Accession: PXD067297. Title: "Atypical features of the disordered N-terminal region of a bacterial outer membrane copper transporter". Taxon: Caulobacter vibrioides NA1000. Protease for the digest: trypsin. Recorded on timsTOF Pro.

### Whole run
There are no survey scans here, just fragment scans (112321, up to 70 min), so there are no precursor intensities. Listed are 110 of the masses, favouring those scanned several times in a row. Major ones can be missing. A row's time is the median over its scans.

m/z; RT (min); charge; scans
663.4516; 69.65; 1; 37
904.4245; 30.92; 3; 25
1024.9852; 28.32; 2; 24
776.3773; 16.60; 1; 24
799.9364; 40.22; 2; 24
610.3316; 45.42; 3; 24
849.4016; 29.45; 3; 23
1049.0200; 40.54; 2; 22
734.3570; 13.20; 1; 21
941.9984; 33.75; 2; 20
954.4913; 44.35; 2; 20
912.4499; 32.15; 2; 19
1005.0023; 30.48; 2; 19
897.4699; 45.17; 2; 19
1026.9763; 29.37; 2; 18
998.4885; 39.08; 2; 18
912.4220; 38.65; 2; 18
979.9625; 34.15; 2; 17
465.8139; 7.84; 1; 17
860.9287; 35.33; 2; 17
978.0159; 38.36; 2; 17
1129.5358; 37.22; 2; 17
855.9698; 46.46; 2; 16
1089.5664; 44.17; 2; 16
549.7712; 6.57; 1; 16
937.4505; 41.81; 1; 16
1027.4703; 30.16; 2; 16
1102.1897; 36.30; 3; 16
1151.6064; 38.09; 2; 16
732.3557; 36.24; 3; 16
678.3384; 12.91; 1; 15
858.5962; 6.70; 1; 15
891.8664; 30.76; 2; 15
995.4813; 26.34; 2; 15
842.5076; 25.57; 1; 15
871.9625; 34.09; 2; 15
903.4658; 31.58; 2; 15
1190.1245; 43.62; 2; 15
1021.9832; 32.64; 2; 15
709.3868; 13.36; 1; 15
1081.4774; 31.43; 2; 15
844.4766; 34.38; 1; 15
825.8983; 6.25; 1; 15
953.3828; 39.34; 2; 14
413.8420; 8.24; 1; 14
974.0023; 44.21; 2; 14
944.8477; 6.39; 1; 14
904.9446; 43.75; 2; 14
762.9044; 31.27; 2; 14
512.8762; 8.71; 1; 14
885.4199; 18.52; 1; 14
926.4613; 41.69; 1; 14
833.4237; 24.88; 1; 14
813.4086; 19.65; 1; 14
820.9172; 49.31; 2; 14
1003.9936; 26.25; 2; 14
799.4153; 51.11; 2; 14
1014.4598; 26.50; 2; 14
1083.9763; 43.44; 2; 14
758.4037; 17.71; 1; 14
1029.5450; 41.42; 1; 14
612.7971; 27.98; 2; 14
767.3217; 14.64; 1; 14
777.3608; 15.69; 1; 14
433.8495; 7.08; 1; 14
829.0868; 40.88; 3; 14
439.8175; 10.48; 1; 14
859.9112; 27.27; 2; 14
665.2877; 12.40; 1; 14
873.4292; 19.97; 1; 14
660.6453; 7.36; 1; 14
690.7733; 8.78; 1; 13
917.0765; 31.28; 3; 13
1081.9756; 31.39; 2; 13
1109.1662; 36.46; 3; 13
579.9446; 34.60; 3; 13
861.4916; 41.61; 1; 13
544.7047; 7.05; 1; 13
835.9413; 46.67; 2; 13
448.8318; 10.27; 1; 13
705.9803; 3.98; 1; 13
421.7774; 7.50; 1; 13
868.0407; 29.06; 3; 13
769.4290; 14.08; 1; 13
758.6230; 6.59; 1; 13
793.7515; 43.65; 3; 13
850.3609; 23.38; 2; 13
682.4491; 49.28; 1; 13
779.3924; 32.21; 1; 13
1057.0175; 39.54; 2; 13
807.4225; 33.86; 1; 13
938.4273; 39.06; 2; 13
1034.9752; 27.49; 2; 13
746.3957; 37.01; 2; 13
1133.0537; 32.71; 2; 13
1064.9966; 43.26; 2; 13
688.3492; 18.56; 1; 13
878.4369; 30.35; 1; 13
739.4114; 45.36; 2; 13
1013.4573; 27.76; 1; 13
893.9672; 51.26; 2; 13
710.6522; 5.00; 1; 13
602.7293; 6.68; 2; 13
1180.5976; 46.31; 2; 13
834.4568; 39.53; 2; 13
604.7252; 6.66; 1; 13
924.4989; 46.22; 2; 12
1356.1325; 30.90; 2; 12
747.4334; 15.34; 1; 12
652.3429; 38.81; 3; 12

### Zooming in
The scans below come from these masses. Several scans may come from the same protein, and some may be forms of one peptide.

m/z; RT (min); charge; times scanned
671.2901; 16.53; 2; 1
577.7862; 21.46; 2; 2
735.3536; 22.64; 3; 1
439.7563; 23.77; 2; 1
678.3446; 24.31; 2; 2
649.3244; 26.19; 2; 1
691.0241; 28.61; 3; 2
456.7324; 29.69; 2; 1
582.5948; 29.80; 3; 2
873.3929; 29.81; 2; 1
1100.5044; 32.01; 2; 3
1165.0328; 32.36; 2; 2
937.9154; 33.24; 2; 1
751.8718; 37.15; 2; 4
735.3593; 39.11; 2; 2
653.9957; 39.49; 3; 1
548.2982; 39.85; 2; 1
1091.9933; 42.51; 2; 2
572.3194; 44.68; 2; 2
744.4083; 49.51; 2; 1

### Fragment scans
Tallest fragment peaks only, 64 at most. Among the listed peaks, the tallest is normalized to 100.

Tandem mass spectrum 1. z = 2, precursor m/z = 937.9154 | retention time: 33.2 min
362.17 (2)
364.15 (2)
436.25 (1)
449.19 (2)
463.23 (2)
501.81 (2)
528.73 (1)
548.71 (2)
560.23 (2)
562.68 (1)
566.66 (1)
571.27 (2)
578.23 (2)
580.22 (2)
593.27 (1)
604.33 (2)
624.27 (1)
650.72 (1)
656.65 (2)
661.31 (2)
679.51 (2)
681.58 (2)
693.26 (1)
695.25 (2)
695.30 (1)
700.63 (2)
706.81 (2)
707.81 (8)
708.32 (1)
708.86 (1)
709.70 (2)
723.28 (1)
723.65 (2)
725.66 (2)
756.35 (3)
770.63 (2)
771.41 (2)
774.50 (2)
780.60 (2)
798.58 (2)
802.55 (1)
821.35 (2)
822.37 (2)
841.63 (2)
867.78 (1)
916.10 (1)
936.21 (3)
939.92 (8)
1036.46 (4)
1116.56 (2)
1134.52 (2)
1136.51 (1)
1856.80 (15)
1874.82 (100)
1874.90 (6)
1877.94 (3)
Best match: ESFVDYVVDKDEC[Carbamidomethyl]NR
Estimated confidence: 0.90
Could also be: none
From: acetyl-CoA C-acyltransferase (CCNA_03575, A0A0H3CFB3)
Assigned peaks: p at 1874.82, b9-H2O at 1036.46, y12++ at 756.35, y11++ at 706.81, y4 at 578.23, b7-H2O at 822.37, y6 at 821.35, y3 at 449.19, b3 at 364.15, y9 at 1134.52, b5-H2O at 560.23, b4 at 463.23, y5 at 693.26

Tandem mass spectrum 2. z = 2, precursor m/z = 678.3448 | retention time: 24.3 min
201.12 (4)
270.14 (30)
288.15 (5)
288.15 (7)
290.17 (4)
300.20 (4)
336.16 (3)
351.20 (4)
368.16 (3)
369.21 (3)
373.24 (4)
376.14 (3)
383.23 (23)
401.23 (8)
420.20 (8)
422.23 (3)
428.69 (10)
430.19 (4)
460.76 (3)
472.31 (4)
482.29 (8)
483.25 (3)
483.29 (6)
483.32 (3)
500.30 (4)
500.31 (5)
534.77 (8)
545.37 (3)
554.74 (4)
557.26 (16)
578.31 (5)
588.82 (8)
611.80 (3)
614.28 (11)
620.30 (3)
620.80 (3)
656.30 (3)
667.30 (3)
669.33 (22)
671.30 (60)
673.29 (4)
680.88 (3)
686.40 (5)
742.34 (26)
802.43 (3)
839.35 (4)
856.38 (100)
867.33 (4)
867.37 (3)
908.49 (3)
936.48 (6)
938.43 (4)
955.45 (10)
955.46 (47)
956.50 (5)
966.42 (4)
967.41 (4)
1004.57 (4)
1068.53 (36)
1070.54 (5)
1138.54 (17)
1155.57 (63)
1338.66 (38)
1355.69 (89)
Best match: SISLVNAGGHMNR
Estimated confidence: 0.99
Could also be: none
From: acetyl-CoA C-acyltransferase (CCNA_03575, A0A0H3CFB3)
Assigned peaks: y8 at 856.38, p at 1355.69, y11 at 1155.57, y6 at 671.30, y10 at 1068.53, b3-H2O at 270.14, y7 at 742.34, b4-H2O at 383.23, p-H2O++ at 669.33, y11-NH3 at 1138.54, y4 at 557.26, y5 at 614.28, y8++ at 428.69, y9 at 955.45, b5-H2O at 482.29, b4 at 401.23, y3 at 420.20, y10++ at 534.77, b3 at 288.15, b10 at 936.48, y8-NH3 at 839.35, y9-NH3 at 938.43, a4 at 373.24, y6++ at 336.16, a10 at 908.49

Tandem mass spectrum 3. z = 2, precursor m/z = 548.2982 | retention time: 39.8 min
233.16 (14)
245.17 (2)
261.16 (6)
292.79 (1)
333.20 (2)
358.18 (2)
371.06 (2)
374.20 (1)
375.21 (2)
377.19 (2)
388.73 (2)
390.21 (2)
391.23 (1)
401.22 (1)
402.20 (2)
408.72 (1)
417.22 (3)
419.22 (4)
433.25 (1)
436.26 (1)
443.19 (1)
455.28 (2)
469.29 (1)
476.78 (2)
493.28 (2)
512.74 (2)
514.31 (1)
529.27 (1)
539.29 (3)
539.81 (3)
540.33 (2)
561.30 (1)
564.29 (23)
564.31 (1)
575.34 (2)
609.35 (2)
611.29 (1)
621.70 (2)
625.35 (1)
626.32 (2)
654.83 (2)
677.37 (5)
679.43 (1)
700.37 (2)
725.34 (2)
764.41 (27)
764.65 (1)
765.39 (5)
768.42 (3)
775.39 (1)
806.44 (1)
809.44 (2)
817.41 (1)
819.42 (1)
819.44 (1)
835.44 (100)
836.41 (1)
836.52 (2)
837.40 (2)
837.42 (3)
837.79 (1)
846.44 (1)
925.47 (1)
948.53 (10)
Best match: FIASLFQNR
Estimated confidence: 0.99
Could also be: none
From: Cell division protein FtsX (ftsX, A0A0H3C8Q6)
Assigned peaks: y7 at 835.44, y6 at 764.41, y4 at 564.29, a2 at 233.16, y8 at 948.53, y5 at 677.37, y3 at 417.22, p-H2O++ at 539.29, b4-H2O at 401.22

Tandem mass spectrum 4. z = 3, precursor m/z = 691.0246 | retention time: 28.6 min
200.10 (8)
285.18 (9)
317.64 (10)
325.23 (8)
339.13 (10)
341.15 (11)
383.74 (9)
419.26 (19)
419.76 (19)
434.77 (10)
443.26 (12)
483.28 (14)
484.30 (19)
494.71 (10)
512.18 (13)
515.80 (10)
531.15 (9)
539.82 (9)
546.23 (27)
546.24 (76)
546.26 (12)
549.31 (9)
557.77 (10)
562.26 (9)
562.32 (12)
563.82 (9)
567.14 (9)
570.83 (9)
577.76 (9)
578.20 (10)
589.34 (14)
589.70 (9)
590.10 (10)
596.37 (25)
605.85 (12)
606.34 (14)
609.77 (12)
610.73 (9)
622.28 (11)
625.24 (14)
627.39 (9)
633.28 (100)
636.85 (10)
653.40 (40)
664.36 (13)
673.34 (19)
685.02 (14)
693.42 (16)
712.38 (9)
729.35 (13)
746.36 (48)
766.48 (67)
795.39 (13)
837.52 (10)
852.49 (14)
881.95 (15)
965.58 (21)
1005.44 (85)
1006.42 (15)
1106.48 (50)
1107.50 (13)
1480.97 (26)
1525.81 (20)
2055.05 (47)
Best match: SGKPIIGIAQTGSDISPC[Carbamidomethyl]NR
Estimated confidence: 0.50
Could also be: SGKPIIGIAQTGSDLSPC[Carbamidomethyl]NR - 0.50
From: D-xylonate dehydratase (xylD, Q9A9Z2)
Assigned peaks for the first candidate: y5 at 633.28, y9 at 1005.44, y4 at 546.24, b8 at 766.48, y10 at 1106.48, y6 at 746.36, b7 at 653.40, b6 at 596.37, b10 at 965.58, b16 at 1525.81, b9++ isotope at 419.76, b9++ at 419.26, p-H2O+++ at 685.02, b13++ isotope at 606.34, y14-H2O++ at 729.35, b12++ at 562.32, b13++ at 605.85, y9-NH3++ at 494.71, b9 at 837.52, b8++ at 383.74, int. AQ at 200.10

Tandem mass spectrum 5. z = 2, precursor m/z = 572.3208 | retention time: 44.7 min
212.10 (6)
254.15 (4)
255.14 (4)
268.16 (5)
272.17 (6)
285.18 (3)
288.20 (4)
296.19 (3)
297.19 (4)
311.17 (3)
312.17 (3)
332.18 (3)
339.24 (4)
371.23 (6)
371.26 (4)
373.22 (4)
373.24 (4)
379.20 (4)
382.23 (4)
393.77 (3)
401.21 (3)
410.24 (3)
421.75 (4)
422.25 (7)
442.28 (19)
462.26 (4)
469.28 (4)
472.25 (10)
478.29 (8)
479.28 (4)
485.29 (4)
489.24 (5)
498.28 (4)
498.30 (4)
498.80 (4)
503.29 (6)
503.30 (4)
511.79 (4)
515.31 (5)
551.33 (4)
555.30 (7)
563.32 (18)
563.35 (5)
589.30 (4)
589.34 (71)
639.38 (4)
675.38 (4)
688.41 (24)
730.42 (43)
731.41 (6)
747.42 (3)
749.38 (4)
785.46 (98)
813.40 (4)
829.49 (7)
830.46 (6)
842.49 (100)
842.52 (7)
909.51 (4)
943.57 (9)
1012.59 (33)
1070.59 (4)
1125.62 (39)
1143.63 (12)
Best match: MGIGPVFAVPR
Estimated confidence: 0.99
Could also be: none
From: acetyl-CoA C-acyltransferase (CCNA_03575, A0A0H3CFB3)
Assigned peaks: y8 at 842.49, y7 at 785.46, y5 at 589.34, y10 at 1012.59, y6 at 688.41, y4 at 442.28, p-H2O++ at 563.32, p at 1143.63, y9++ at 478.29, b6 at 555.30, y3 at 371.23, y2 at 272.17, y2-NH3 at 255.14, y10-NH3++ at 498.28, y8++ at 421.75, int. GPV at 254.15

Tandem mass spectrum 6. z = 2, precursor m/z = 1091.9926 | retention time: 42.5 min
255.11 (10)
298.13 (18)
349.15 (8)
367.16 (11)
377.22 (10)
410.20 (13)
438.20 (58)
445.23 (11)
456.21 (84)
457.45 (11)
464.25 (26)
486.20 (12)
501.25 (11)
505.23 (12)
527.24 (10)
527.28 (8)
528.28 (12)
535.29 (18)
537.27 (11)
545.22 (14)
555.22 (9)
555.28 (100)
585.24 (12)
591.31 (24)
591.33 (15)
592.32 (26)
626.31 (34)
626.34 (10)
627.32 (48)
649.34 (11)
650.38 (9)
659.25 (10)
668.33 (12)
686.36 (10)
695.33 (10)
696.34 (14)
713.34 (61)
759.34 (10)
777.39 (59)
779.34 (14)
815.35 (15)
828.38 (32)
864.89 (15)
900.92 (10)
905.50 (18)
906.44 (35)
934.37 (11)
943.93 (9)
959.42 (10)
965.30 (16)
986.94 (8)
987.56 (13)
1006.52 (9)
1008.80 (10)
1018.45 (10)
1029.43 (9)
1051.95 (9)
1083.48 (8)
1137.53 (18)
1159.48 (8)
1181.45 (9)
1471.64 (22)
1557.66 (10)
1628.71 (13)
Best match: [Gln->pyro-Glu]-QVSSAVASMDSMTQQNASMVK
Estimated confidence: 0.99
Could also be: none
From: Methyl-accepting chemotaxis protein (CCNA_03247, A0A0H3CEE6)
Assigned peaks: b6 at 555.28, b5 at 456.21, b8 at 713.34, y7 at 777.39, b5-H2O at 438.20, b7 at 626.31, y4 at 464.25, y5 at 535.29, y10 at 1137.53, y14++ at 779.34, y15 at 1628.71, b6-H2O at 537.27, y6 at 649.34, b4-H2O at 367.16, y14 at 1557.66, b8-H2O at 695.33, y3 at 377.22, b10 at 959.42, y9 at 1006.52, b11-NH3 at 1029.43, b12-H2O at 1159.48, y19++ at 986.94, p-NH3++ at 1083.48, a6 at 527.28

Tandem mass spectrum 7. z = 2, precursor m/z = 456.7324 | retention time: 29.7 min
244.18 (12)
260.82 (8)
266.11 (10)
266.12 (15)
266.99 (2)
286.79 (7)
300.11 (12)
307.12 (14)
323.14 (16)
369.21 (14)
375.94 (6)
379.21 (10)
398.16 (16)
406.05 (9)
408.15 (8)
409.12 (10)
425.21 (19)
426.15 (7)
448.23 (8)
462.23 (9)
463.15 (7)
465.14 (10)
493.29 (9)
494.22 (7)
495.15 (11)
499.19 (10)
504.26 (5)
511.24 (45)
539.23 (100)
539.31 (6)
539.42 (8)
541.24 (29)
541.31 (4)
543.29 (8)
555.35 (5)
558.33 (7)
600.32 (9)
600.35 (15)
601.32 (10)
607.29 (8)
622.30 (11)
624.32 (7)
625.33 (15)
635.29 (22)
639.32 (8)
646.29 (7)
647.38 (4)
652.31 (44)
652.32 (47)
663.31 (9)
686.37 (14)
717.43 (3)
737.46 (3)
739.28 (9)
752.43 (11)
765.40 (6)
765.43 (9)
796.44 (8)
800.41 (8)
Best match: C[Carbamidomethyl]AGHLLLE
Estimated confidence: 0.98
Could also be: none
From: acetyl-CoA C-acyltransferase (CCNA_03575, A0A0H3CFB3)
Assigned peaks: b5 at 539.23, b6 at 652.32, a5 at 511.24, a4 at 398.16, y7 at 752.43, int. AGHL at 379.21, b4-H2O at 408.15, p-NH3++ at 448.23, b4 at 426.15, a6 at 624.32, b7 at 765.40

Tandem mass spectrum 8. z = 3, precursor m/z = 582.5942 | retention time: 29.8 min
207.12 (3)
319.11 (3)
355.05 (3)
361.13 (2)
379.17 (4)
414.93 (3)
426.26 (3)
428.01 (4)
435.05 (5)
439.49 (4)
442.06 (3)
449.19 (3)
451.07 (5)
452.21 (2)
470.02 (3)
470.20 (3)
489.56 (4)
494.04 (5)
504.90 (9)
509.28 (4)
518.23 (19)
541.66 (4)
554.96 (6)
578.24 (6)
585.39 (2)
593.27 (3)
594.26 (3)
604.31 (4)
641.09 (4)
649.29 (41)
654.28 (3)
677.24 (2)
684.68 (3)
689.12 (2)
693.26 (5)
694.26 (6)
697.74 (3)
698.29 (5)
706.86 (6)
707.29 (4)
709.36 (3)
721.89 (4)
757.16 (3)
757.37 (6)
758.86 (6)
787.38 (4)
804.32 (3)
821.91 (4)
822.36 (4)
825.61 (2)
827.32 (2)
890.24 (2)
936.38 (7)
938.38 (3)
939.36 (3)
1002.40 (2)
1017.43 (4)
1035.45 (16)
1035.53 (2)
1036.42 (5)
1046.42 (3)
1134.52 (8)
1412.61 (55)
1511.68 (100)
Compared with scan 1, the neutral mass is about 129.06 Da lighter. Recurring here: that scan's y3, y4, y5 and y9.
Best match: SFVDYVVDKDEC[Carbamidomethyl]NR
Estimated confidence: 0.99
Could also be: none
From: acetyl-CoA C-acyltransferase (CCNA_03575, A0A0H3CFB3)
Assigned peaks: y12 at 1511.68, y11 at 1412.61, b11++ at 649.29, y8++ at 518.23, y8 at 1035.45, y9 at 1134.52, y7 at 936.38, y4 at 578.24, y11-NH3++ at 698.29, y5 at 693.26, y8-H2O at 1017.43, y6-NH3 at 804.32, a2 at 207.12, y3 at 449.19, b5-H2O at 594.26

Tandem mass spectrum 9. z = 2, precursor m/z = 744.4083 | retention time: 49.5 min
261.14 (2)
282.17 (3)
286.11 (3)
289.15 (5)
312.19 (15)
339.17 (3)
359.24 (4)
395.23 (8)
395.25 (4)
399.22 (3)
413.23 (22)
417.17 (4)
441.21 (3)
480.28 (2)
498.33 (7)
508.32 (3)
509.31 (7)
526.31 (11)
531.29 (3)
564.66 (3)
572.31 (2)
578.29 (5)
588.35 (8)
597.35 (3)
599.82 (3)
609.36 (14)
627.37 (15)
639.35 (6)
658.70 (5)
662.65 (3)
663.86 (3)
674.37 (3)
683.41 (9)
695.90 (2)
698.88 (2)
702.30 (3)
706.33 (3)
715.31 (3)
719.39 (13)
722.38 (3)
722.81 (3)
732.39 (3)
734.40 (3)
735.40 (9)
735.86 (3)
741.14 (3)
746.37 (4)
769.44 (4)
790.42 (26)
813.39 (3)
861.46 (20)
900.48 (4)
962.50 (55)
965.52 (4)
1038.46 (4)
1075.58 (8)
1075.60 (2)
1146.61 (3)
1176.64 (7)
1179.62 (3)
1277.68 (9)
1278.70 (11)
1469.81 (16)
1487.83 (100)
Best match: PITTLTAAMTQLAR
Estimated confidence: 0.90
Could also be: none
From: Methyl-accepting chemotaxis protein (CCNA_03247, A0A0H3CEE6)
Assigned peaks: p at 1487.83, y9 at 962.50, y7 at 790.42, y8 at 861.46, b3 at 312.19, b6 at 627.37, b6-H2O at 609.36, y6 at 719.39, b5 at 526.31, y12 at 1277.68, p-H2O++ at 735.40, b4-H2O at 395.23, y5 at 588.35, a5 at 498.33, y11 at 1176.64, y12++ at 639.35, b8 at 769.44, y3 at 359.24, b9 at 900.48, b5-H2O at 508.32, y10 at 1075.60, y13++ at 695.90

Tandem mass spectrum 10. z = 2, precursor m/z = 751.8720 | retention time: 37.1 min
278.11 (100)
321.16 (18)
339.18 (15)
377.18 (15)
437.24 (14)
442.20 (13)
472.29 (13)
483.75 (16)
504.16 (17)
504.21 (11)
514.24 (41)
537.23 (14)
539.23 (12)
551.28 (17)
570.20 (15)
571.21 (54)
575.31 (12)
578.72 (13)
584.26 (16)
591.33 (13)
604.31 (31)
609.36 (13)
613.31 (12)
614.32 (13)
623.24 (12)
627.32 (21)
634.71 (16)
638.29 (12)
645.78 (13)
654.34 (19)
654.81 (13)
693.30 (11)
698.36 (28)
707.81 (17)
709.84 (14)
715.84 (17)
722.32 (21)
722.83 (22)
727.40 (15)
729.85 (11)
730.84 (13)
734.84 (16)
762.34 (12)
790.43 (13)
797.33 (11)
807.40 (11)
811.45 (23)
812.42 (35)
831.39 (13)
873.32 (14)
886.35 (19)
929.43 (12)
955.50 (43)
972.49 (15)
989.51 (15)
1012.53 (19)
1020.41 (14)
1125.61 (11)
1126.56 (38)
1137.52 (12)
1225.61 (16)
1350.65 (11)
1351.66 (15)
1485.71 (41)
Best match: YNVNGGSIAIGHPFG
Estimated confidence: 0.99
Could also be: none
From: acetyl-CoA C-acyltransferase (CCNA_03575, A0A0H3CFB3)
Assigned peaks: b2 at 278.11, y10 at 955.50, y5 at 514.24, y12 at 1126.56, y13-H2O++ at 604.31, y7 at 698.36, y8 at 811.45, y6 at 627.32, y11 at 1012.53, b10-NH3 at 972.49, b3 at 377.18, b10 at 989.51, y13++ at 613.31

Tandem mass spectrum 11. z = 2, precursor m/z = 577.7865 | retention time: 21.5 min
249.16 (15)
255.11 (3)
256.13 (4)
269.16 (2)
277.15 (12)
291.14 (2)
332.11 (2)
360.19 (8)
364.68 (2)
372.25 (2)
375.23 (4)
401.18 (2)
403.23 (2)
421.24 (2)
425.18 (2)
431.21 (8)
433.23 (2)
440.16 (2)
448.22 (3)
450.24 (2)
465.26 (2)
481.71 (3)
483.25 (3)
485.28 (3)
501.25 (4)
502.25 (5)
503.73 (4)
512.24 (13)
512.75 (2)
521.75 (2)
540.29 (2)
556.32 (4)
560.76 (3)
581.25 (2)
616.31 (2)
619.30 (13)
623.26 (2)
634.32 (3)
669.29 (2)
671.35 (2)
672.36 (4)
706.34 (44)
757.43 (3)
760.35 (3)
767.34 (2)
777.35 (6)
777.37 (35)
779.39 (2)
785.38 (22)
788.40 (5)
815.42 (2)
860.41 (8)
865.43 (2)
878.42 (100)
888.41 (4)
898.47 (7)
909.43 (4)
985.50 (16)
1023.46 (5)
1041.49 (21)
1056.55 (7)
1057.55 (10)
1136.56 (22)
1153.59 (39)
Best match: IYTASEDLSR
Estimated confidence: 0.99
Could also be: none
From: Methyl-accepting chemotaxis protein (CCNA_03247, A0A0H3CEE6)
Assigned peaks: y8 at 878.42, y6 at 706.34, y7 at 777.37, y9 at 1041.49, a2 at 249.16, y5 at 619.30, y9-H2O++ at 512.24, b2 at 277.15, b3-H2O at 360.19, y8-H2O at 860.41, y9-H2O at 1023.46, y3 at 375.23, y7-NH3 at 760.35, int. SED at 332.11

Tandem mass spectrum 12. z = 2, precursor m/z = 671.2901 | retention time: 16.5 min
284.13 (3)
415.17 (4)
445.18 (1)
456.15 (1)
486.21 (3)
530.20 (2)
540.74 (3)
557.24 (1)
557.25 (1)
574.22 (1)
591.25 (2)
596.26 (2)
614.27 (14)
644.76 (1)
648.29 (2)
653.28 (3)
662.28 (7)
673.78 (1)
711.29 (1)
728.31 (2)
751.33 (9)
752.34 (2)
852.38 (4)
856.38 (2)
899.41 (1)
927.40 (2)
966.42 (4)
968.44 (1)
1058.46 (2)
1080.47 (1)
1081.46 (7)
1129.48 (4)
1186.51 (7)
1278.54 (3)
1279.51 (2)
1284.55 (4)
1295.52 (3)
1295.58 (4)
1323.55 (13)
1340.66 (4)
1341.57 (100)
Best match: GGFNNTHGAAMAGH
Estimated confidence: 0.99
Could also be: none
From: acetyl-CoA C-acyltransferase (CCNA_03575, A0A0H3CFB3)
Assigned peaks: p at 1341.57, y7 at 614.27, y8 at 751.33, p-H2O++ at 662.28, b13 at 1186.51, y9 at 852.38, y13 at 1284.55, y10 at 966.42, y4 at 415.17, b12 at 1129.48, y3 at 284.13, y11++ at 540.74, y5 at 486.21, b9 at 856.38, b10 at 927.40, b6 at 591.25, b7 at 728.31, b11 at 1058.46, y11 at 1080.47, a10 at 899.41, y6 at 557.25, b7-NH3 at 711.29, b6-NH3 at 574.22

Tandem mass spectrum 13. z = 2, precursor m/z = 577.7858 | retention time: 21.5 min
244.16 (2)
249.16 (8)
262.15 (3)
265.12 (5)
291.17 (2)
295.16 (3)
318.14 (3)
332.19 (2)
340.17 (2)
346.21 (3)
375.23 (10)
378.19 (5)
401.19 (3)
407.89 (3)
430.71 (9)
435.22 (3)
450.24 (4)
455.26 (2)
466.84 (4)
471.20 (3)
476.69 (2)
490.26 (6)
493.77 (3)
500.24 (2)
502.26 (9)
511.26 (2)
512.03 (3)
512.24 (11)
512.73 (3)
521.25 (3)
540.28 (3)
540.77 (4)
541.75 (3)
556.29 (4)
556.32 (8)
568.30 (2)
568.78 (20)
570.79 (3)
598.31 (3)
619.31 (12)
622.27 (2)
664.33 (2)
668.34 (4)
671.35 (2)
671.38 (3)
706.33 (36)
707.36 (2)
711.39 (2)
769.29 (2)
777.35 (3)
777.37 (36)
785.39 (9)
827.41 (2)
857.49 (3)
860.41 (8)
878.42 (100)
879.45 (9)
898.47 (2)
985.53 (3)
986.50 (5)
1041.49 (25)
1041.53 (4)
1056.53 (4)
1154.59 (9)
The same precursor as scan 11 and at about the same time. Shared peaks include scan 11's y3, y5, y6, y7, y8 and y9.
Best match: IYTASEDLSR
Estimated confidence: 0.99
Could also be: none
From: Methyl-accepting chemotaxis protein (CCNA_03247, A0A0H3CEE6)
Assigned peaks: y8 at 878.42, y6 at 706.33, y7 at 777.37, y9 at 1041.49, p-H2O++ at 568.78, y5 at 619.31, y9-H2O++ at 512.24, y3 at 375.23, y8-H2O++ at 430.71, a2 at 249.16, y8-H2O at 860.41, y4 at 490.26, y9++ at 521.25, y9-NH3++ at 512.73, y2 at 262.15

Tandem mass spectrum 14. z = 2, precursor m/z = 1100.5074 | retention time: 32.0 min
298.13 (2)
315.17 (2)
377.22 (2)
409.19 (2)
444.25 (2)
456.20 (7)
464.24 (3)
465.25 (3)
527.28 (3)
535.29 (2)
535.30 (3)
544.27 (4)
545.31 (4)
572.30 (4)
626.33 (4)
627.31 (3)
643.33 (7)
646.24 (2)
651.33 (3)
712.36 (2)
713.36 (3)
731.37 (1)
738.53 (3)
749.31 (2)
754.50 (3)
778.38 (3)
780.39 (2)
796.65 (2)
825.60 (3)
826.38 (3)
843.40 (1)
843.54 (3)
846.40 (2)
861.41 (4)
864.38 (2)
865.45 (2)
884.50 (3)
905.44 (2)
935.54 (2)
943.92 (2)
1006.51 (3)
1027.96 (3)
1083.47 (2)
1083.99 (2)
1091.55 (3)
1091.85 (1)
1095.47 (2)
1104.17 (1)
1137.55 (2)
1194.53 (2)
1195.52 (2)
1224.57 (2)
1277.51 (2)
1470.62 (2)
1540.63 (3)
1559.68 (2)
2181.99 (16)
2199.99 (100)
Best match: QVSSAVASMDSMTQQNAAM[Oxidation]VK
Estimated confidence: 0.50
Could also be: QVSSAVASMDSMTQQNASMVK - 0.40
Assigned peaks for the first candidate: p at 2199.99, b5-NH3 at 456.20, b7 at 643.33, b6 at 572.30, b9 at 861.41, y9 at 1006.51, y14-NH3 at 1540.63, y20-NH3++ at 1027.96, y4 at 464.24, y8 at 905.44, b3 at 315.17, b8-H2O at 712.36, y5 at 535.29, b12 at 1194.53, y11 at 1224.57, y16++ at 864.38, y10 at 1137.55, y13 at 1470.62, b9-H2O at 843.40

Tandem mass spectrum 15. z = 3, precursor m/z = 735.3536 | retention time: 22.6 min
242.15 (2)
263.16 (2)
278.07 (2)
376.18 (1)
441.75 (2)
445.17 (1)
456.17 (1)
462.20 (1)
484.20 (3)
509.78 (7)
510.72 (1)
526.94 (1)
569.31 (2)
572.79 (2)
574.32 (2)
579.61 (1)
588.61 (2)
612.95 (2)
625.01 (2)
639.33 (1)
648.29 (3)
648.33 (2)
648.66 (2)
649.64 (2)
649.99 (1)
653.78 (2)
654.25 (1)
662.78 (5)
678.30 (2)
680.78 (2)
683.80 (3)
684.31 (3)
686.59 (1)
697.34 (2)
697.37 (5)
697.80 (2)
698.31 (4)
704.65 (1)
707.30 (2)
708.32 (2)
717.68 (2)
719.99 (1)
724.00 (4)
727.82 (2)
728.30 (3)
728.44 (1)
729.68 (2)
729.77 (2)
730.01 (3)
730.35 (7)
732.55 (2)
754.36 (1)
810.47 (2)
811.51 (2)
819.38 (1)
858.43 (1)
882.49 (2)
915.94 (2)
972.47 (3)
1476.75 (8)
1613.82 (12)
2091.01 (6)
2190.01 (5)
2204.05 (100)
Against scan 12, this peptide measures about 862.47 Da heavier. Shared peaks include that scan's b7. Moved by the same mass: that scan's y7 to 1476.75 (y15 here), y8 to 1613.82 (y16 here).
Best match: GGFNNTHGAAMAGHAIQHAVSR
Estimated confidence: 0.90
Could also be: none
From: acetyl-CoA C-acyltransferase (CCNA_03575, A0A0H3CFB3)
Assigned peaks: p at 2204.05, y16 at 1613.82, y15 at 1476.75, y9++ at 509.78, p-NH3+++ 2nd isotope at 730.35, y6 at 697.37, p-NH3+++ isotope at 730.01, b7 at 728.30, b15++ at 697.80, y5 at 569.31, p-NH3+++ at 729.68, y7 at 810.47, b14-NH3++ at 653.78, y12++ at 639.33, b16++ at 754.36

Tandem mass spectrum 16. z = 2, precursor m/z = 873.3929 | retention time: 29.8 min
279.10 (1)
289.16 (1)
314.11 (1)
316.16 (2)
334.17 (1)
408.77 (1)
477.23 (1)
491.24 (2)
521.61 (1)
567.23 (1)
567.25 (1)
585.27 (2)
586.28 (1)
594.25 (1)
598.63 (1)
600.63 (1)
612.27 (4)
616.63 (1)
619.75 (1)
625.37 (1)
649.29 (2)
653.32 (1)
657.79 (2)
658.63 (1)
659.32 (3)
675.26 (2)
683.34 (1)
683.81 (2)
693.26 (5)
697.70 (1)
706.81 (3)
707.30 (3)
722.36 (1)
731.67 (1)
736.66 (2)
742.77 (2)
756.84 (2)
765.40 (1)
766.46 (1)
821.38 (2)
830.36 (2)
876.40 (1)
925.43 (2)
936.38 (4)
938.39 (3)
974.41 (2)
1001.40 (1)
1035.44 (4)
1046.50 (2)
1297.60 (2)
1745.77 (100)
The same neutral mass as scan 8, at another charge and at about the same time. Shared peaks include that scan's b11++, y5, y7 and y8.
Best match: SFVDYVVDKDEC[Carbamidomethyl]NR
Estimated confidence: 0.99
Could also be: none
From: acetyl-CoA C-acyltransferase (CCNA_03575, A0A0H3CFB3)
Assigned peaks: p at 1745.77, y5 at 693.26, b5 at 612.27, y8 at 1035.44, y7 at 936.38, y11++ at 706.81, y13-NH3++ at 821.38, b8 at 925.43, b11++ at 649.29, y5-H2O at 675.26, b11 at 1297.60, y2 at 289.16, b5-H2O at 594.25

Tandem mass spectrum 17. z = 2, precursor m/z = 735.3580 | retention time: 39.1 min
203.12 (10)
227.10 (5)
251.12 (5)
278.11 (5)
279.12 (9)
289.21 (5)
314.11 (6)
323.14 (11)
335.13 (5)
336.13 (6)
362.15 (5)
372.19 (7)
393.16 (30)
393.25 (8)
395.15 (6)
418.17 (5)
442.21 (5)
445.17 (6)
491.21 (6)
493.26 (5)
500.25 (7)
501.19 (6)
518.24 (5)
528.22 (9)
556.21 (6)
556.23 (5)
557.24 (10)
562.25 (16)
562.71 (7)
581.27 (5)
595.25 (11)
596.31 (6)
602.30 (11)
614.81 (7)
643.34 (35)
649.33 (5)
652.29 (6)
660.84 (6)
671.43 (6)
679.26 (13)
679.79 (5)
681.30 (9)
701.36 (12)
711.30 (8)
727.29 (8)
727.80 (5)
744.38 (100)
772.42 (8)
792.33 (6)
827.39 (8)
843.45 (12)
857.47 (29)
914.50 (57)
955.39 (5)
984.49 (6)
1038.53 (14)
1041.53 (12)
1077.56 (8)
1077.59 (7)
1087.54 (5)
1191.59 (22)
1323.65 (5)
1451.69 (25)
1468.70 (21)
Best match: FMNYGITPEELR
Estimated confidence: 0.99
Could also be: none
From: D-xylonate dehydratase (xylD, Q9A9Z2)
Assigned peaks: y6 at 744.38, y8 at 914.50, y5 at 643.34, b3 at 393.16, y7 at 857.47, y10 at 1191.59, b2 at 279.12, a4 at 528.22, b7 at 827.39, y9 at 1077.56, y10++ at 596.31, int. PE at 227.10, b4 at 556.23, int. NY at 278.11

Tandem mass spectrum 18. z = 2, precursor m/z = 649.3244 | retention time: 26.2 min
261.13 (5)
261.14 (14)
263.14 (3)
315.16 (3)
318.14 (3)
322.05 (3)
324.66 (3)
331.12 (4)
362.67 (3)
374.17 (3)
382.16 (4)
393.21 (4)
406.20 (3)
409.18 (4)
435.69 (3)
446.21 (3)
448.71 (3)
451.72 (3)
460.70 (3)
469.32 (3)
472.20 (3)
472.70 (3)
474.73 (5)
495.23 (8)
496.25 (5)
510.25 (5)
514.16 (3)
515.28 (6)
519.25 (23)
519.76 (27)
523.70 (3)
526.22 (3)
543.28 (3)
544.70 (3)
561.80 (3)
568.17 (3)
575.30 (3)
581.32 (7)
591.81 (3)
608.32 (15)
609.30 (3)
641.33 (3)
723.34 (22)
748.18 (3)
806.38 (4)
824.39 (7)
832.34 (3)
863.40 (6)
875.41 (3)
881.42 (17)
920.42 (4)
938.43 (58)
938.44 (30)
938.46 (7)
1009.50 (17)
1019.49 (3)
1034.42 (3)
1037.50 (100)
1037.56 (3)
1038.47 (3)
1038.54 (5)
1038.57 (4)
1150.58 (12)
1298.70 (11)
Best match: AHASQLDTGGVLE
Estimated confidence: 0.99
Could also be: none
From: D-xylonate dehydratase (xylD, Q9A9Z2)
Assigned peaks: b11 at 1037.50, b10 at 938.44, b11++ at 519.25, b7 at 723.34, b9 at 881.42, a11 at 1009.50, b6 at 608.32, y2 at 261.14, b12 at 1150.58, b5 at 495.23, b8 at 824.39, b9-H2O at 863.40, b11-H2O++ at 510.25, b8-H2O at 806.38, b10-H2O at 920.42, y6 at 575.30, b11-H2O at 1019.49, int. TGGV at 315.16

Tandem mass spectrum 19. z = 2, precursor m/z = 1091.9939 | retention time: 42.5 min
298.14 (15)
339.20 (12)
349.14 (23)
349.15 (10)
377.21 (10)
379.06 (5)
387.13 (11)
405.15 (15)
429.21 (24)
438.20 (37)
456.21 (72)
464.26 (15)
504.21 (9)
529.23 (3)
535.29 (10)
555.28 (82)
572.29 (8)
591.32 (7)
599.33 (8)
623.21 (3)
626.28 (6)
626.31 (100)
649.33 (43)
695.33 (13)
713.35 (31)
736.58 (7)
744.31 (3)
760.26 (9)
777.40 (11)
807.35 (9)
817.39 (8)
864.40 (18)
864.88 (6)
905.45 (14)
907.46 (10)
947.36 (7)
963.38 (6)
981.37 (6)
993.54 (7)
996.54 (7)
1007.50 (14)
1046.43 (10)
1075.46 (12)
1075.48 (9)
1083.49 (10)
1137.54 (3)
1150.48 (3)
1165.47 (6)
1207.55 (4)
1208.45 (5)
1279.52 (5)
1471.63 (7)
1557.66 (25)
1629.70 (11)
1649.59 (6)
Same precursor as scan 6 and at about the same time. A modification may sit on another residue here, which would move the fragments between the two sites. Recurring here: that scan's b7, b8, y4, y5, y6, y7, y10 and y14.
Best match: Q[Ammonia-loss]VSSAVASMDSMTQQNASMVK
Estimated confidence: 0.70
Could also be: none
From: Methyl-accepting chemotaxis protein (CCNA_03247, A0A0H3CEE6), if the peptide is right
Assigned peaks: b7 at 626.31, b6 at 555.28, b5 at 456.21, y6 at 649.33, b5-H2O at 438.20, b8 at 713.35, y14 at 1557.66, y16++ at 864.40, y4 at 464.26, b3 at 298.14, y8 at 905.45, b8-H2O at 695.33, y7 at 777.40, p-NH3++ at 1083.49, y5 at 535.29, b11 at 1046.43, y11-NH3 at 1207.55, y10 at 1137.54

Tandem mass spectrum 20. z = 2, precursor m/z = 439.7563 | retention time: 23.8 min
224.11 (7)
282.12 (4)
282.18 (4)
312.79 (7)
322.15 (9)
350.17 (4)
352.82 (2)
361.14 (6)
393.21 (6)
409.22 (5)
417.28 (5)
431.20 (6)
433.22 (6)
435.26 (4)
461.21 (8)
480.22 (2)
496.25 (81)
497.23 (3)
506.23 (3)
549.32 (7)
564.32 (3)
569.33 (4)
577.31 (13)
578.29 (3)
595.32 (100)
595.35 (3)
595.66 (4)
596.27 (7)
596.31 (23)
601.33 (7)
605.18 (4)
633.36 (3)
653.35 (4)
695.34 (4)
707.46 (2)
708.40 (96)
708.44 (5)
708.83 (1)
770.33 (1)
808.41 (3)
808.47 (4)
Best match: AVIVSYAR
Estimated confidence: 0.99
Could also be: none
From: acetyl-CoA C-acyltransferase (CCNA_03575, A0A0H3CFB3)
Assigned peaks: y5 at 595.32, y6 at 708.40, y4 at 496.25, int. VSY at 350.17, y5-NH3 at 578.29, b6 at 633.36

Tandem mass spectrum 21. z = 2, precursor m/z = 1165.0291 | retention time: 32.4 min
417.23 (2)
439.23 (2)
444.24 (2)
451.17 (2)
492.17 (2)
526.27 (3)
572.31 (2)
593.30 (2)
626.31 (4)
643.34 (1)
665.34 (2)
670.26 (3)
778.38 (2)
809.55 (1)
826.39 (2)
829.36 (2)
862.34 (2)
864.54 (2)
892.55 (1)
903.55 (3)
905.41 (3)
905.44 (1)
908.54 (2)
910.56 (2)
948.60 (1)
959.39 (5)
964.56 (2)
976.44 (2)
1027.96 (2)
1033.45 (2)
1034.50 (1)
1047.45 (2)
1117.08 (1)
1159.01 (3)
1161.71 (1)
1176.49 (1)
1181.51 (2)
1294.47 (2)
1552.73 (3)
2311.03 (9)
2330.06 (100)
Best match: QVSSAVASMDSMTQQNASMVKE
Estimated confidence: 0.90
Could also be: none
From: Methyl-accepting chemotaxis protein (CCNA_03247, A0A0H3CEE6)
Assigned peaks: b7-NH3 at 626.31, b10 at 976.44, y5 at 593.30, b6 at 572.31, y7 at 778.38, b12-H2O at 1176.49, y9 at 1034.50, b7 at 643.34

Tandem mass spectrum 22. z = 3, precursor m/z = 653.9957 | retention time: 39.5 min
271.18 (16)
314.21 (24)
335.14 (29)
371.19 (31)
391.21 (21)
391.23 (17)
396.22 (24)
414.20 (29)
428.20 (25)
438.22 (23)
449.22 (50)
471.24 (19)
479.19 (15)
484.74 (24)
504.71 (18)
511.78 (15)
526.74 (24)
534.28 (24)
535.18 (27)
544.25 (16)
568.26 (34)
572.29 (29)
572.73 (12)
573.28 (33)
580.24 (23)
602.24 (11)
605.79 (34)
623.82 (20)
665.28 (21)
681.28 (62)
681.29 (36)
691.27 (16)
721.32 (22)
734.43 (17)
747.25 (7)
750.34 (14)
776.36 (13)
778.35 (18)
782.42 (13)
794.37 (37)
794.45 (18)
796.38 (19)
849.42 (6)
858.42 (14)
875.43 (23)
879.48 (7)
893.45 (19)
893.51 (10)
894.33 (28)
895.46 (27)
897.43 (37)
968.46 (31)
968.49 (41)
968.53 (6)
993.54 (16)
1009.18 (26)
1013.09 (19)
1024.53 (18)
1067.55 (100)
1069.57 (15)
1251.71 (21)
Best match: TLHGYPIDAVVLTTGC[Carbamidomethyl]DK
Estimated confidence: 0.99
Could also be: none
From: D-xylonate dehydratase (xylD, Q9A9Z2)
Assigned peaks: b10 at 1067.55, b8++ at 449.22, b9 at 968.49, y7 at 794.37, b8 at 897.43, y6 at 681.29, b5 at 572.29, int. VLT at 314.21, b9++ at 484.74, b10++ at 534.28, y8-H2O++ at 438.22, y5 at 580.24, y8-H2O at 875.43, b4-H2O at 391.21, y15-NH3++ at 796.38, y8 at 893.45, y4 at 479.19, y7-H2O at 776.36, b7 at 782.42

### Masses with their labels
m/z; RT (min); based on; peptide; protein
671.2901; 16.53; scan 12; GGFNNTHGAAMAGH; acetyl-CoA C-acyltransferase (A0A0H3CFB3)
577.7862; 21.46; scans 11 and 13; IYTASEDLSR; Methyl-accepting chemotaxis protein (A0A0H3CEE6)
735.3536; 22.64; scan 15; GGFNNTHGAAMAGHAIQHAVSR; acetyl-CoA C-acyltransferase (A0A0H3CFB3)
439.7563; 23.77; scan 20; AVIVSYAR; acetyl-CoA C-acyltransferase (A0A0H3CFB3)
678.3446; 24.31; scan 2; SISLVNAGGHMNR; acetyl-CoA C-acyltransferase (A0A0H3CFB3)
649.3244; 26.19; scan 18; AHASQLDTGGVLE; xylD
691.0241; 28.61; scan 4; SGKPIIGIAQTGSDISPC[Carbamidomethyl]NR (I or L uncertain); xylD
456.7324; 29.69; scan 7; C[Carbamidomethyl]AGHLLLE; acetyl-CoA C-acyltransferase (A0A0H3CFB3)
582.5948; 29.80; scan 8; SFVDYVVDKDEC[Carbamidomethyl]NR; acetyl-CoA C-acyltransferase (A0A0H3CFB3)
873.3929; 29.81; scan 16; SFVDYVVDKDEC[Carbamidomethyl]NR; acetyl-CoA C-acyltransferase (A0A0H3CFB3)
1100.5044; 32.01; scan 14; QVSSAVASMDSMTQQNAAM[Oxidation]VK (uncertain); -
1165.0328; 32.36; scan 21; QVSSAVASMDSMTQQNASMVKE; Methyl-accepting chemotaxis protein (A0A0H3CEE6)
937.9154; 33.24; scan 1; ESFVDYVVDKDEC[Carbamidomethyl]NR; acetyl-CoA C-acyltransferase (A0A0H3CFB3)
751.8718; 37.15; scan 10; YNVNGGSIAIGHPFG; acetyl-CoA C-acyltransferase (A0A0H3CFB3)
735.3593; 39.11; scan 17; FMNYGITPEELR; xylD
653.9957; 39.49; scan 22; TLHGYPIDAVVLTTGC[Carbamidomethyl]DK; xylD
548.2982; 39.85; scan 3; FIASLFQNR; ftsX
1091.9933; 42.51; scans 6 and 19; [Gln->pyro-Glu]-QVSSAVASMDSMTQQNASMVK; Methyl-accepting chemotaxis protein (A0A0H3CEE6)
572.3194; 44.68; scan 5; MGIGPVFAVPR; acetyl-CoA C-acyltransferase (A0A0H3CFB3)
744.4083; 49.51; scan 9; PITTLTAAMTQLAR; Methyl-accepting chemotaxis protein (A0A0H3CEE6)

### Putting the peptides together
- Scans 1, 2, 5, 7, 8, 10, 12, 15, 16 and 20: 9 peptides of acetyl-CoA C-acyltransferase (CCNA_03575, A0A0H3CFB3). These scans cover residues 4-11, 20-41, 119-131, 209-223, 291-301, 340-354 and 360-367 of its 395 residues.
- Scans 4, 17, 18 and 22: 4 peptides of D-xylonate dehydratase (xylD, Q9A9Z2). These scans cover residues 35-66, 117-134 and 566-578 of its 595 residues.
- Scans 6, 9, 11, 13 and 21: 4 peptides of Methyl-accepting chemotaxis protein (CCNA_03247, A0A0H3CEE6). These scans cover residues 218-231, 357-366 and 545-566 of its 613 residues. Scan 19 may belong here too.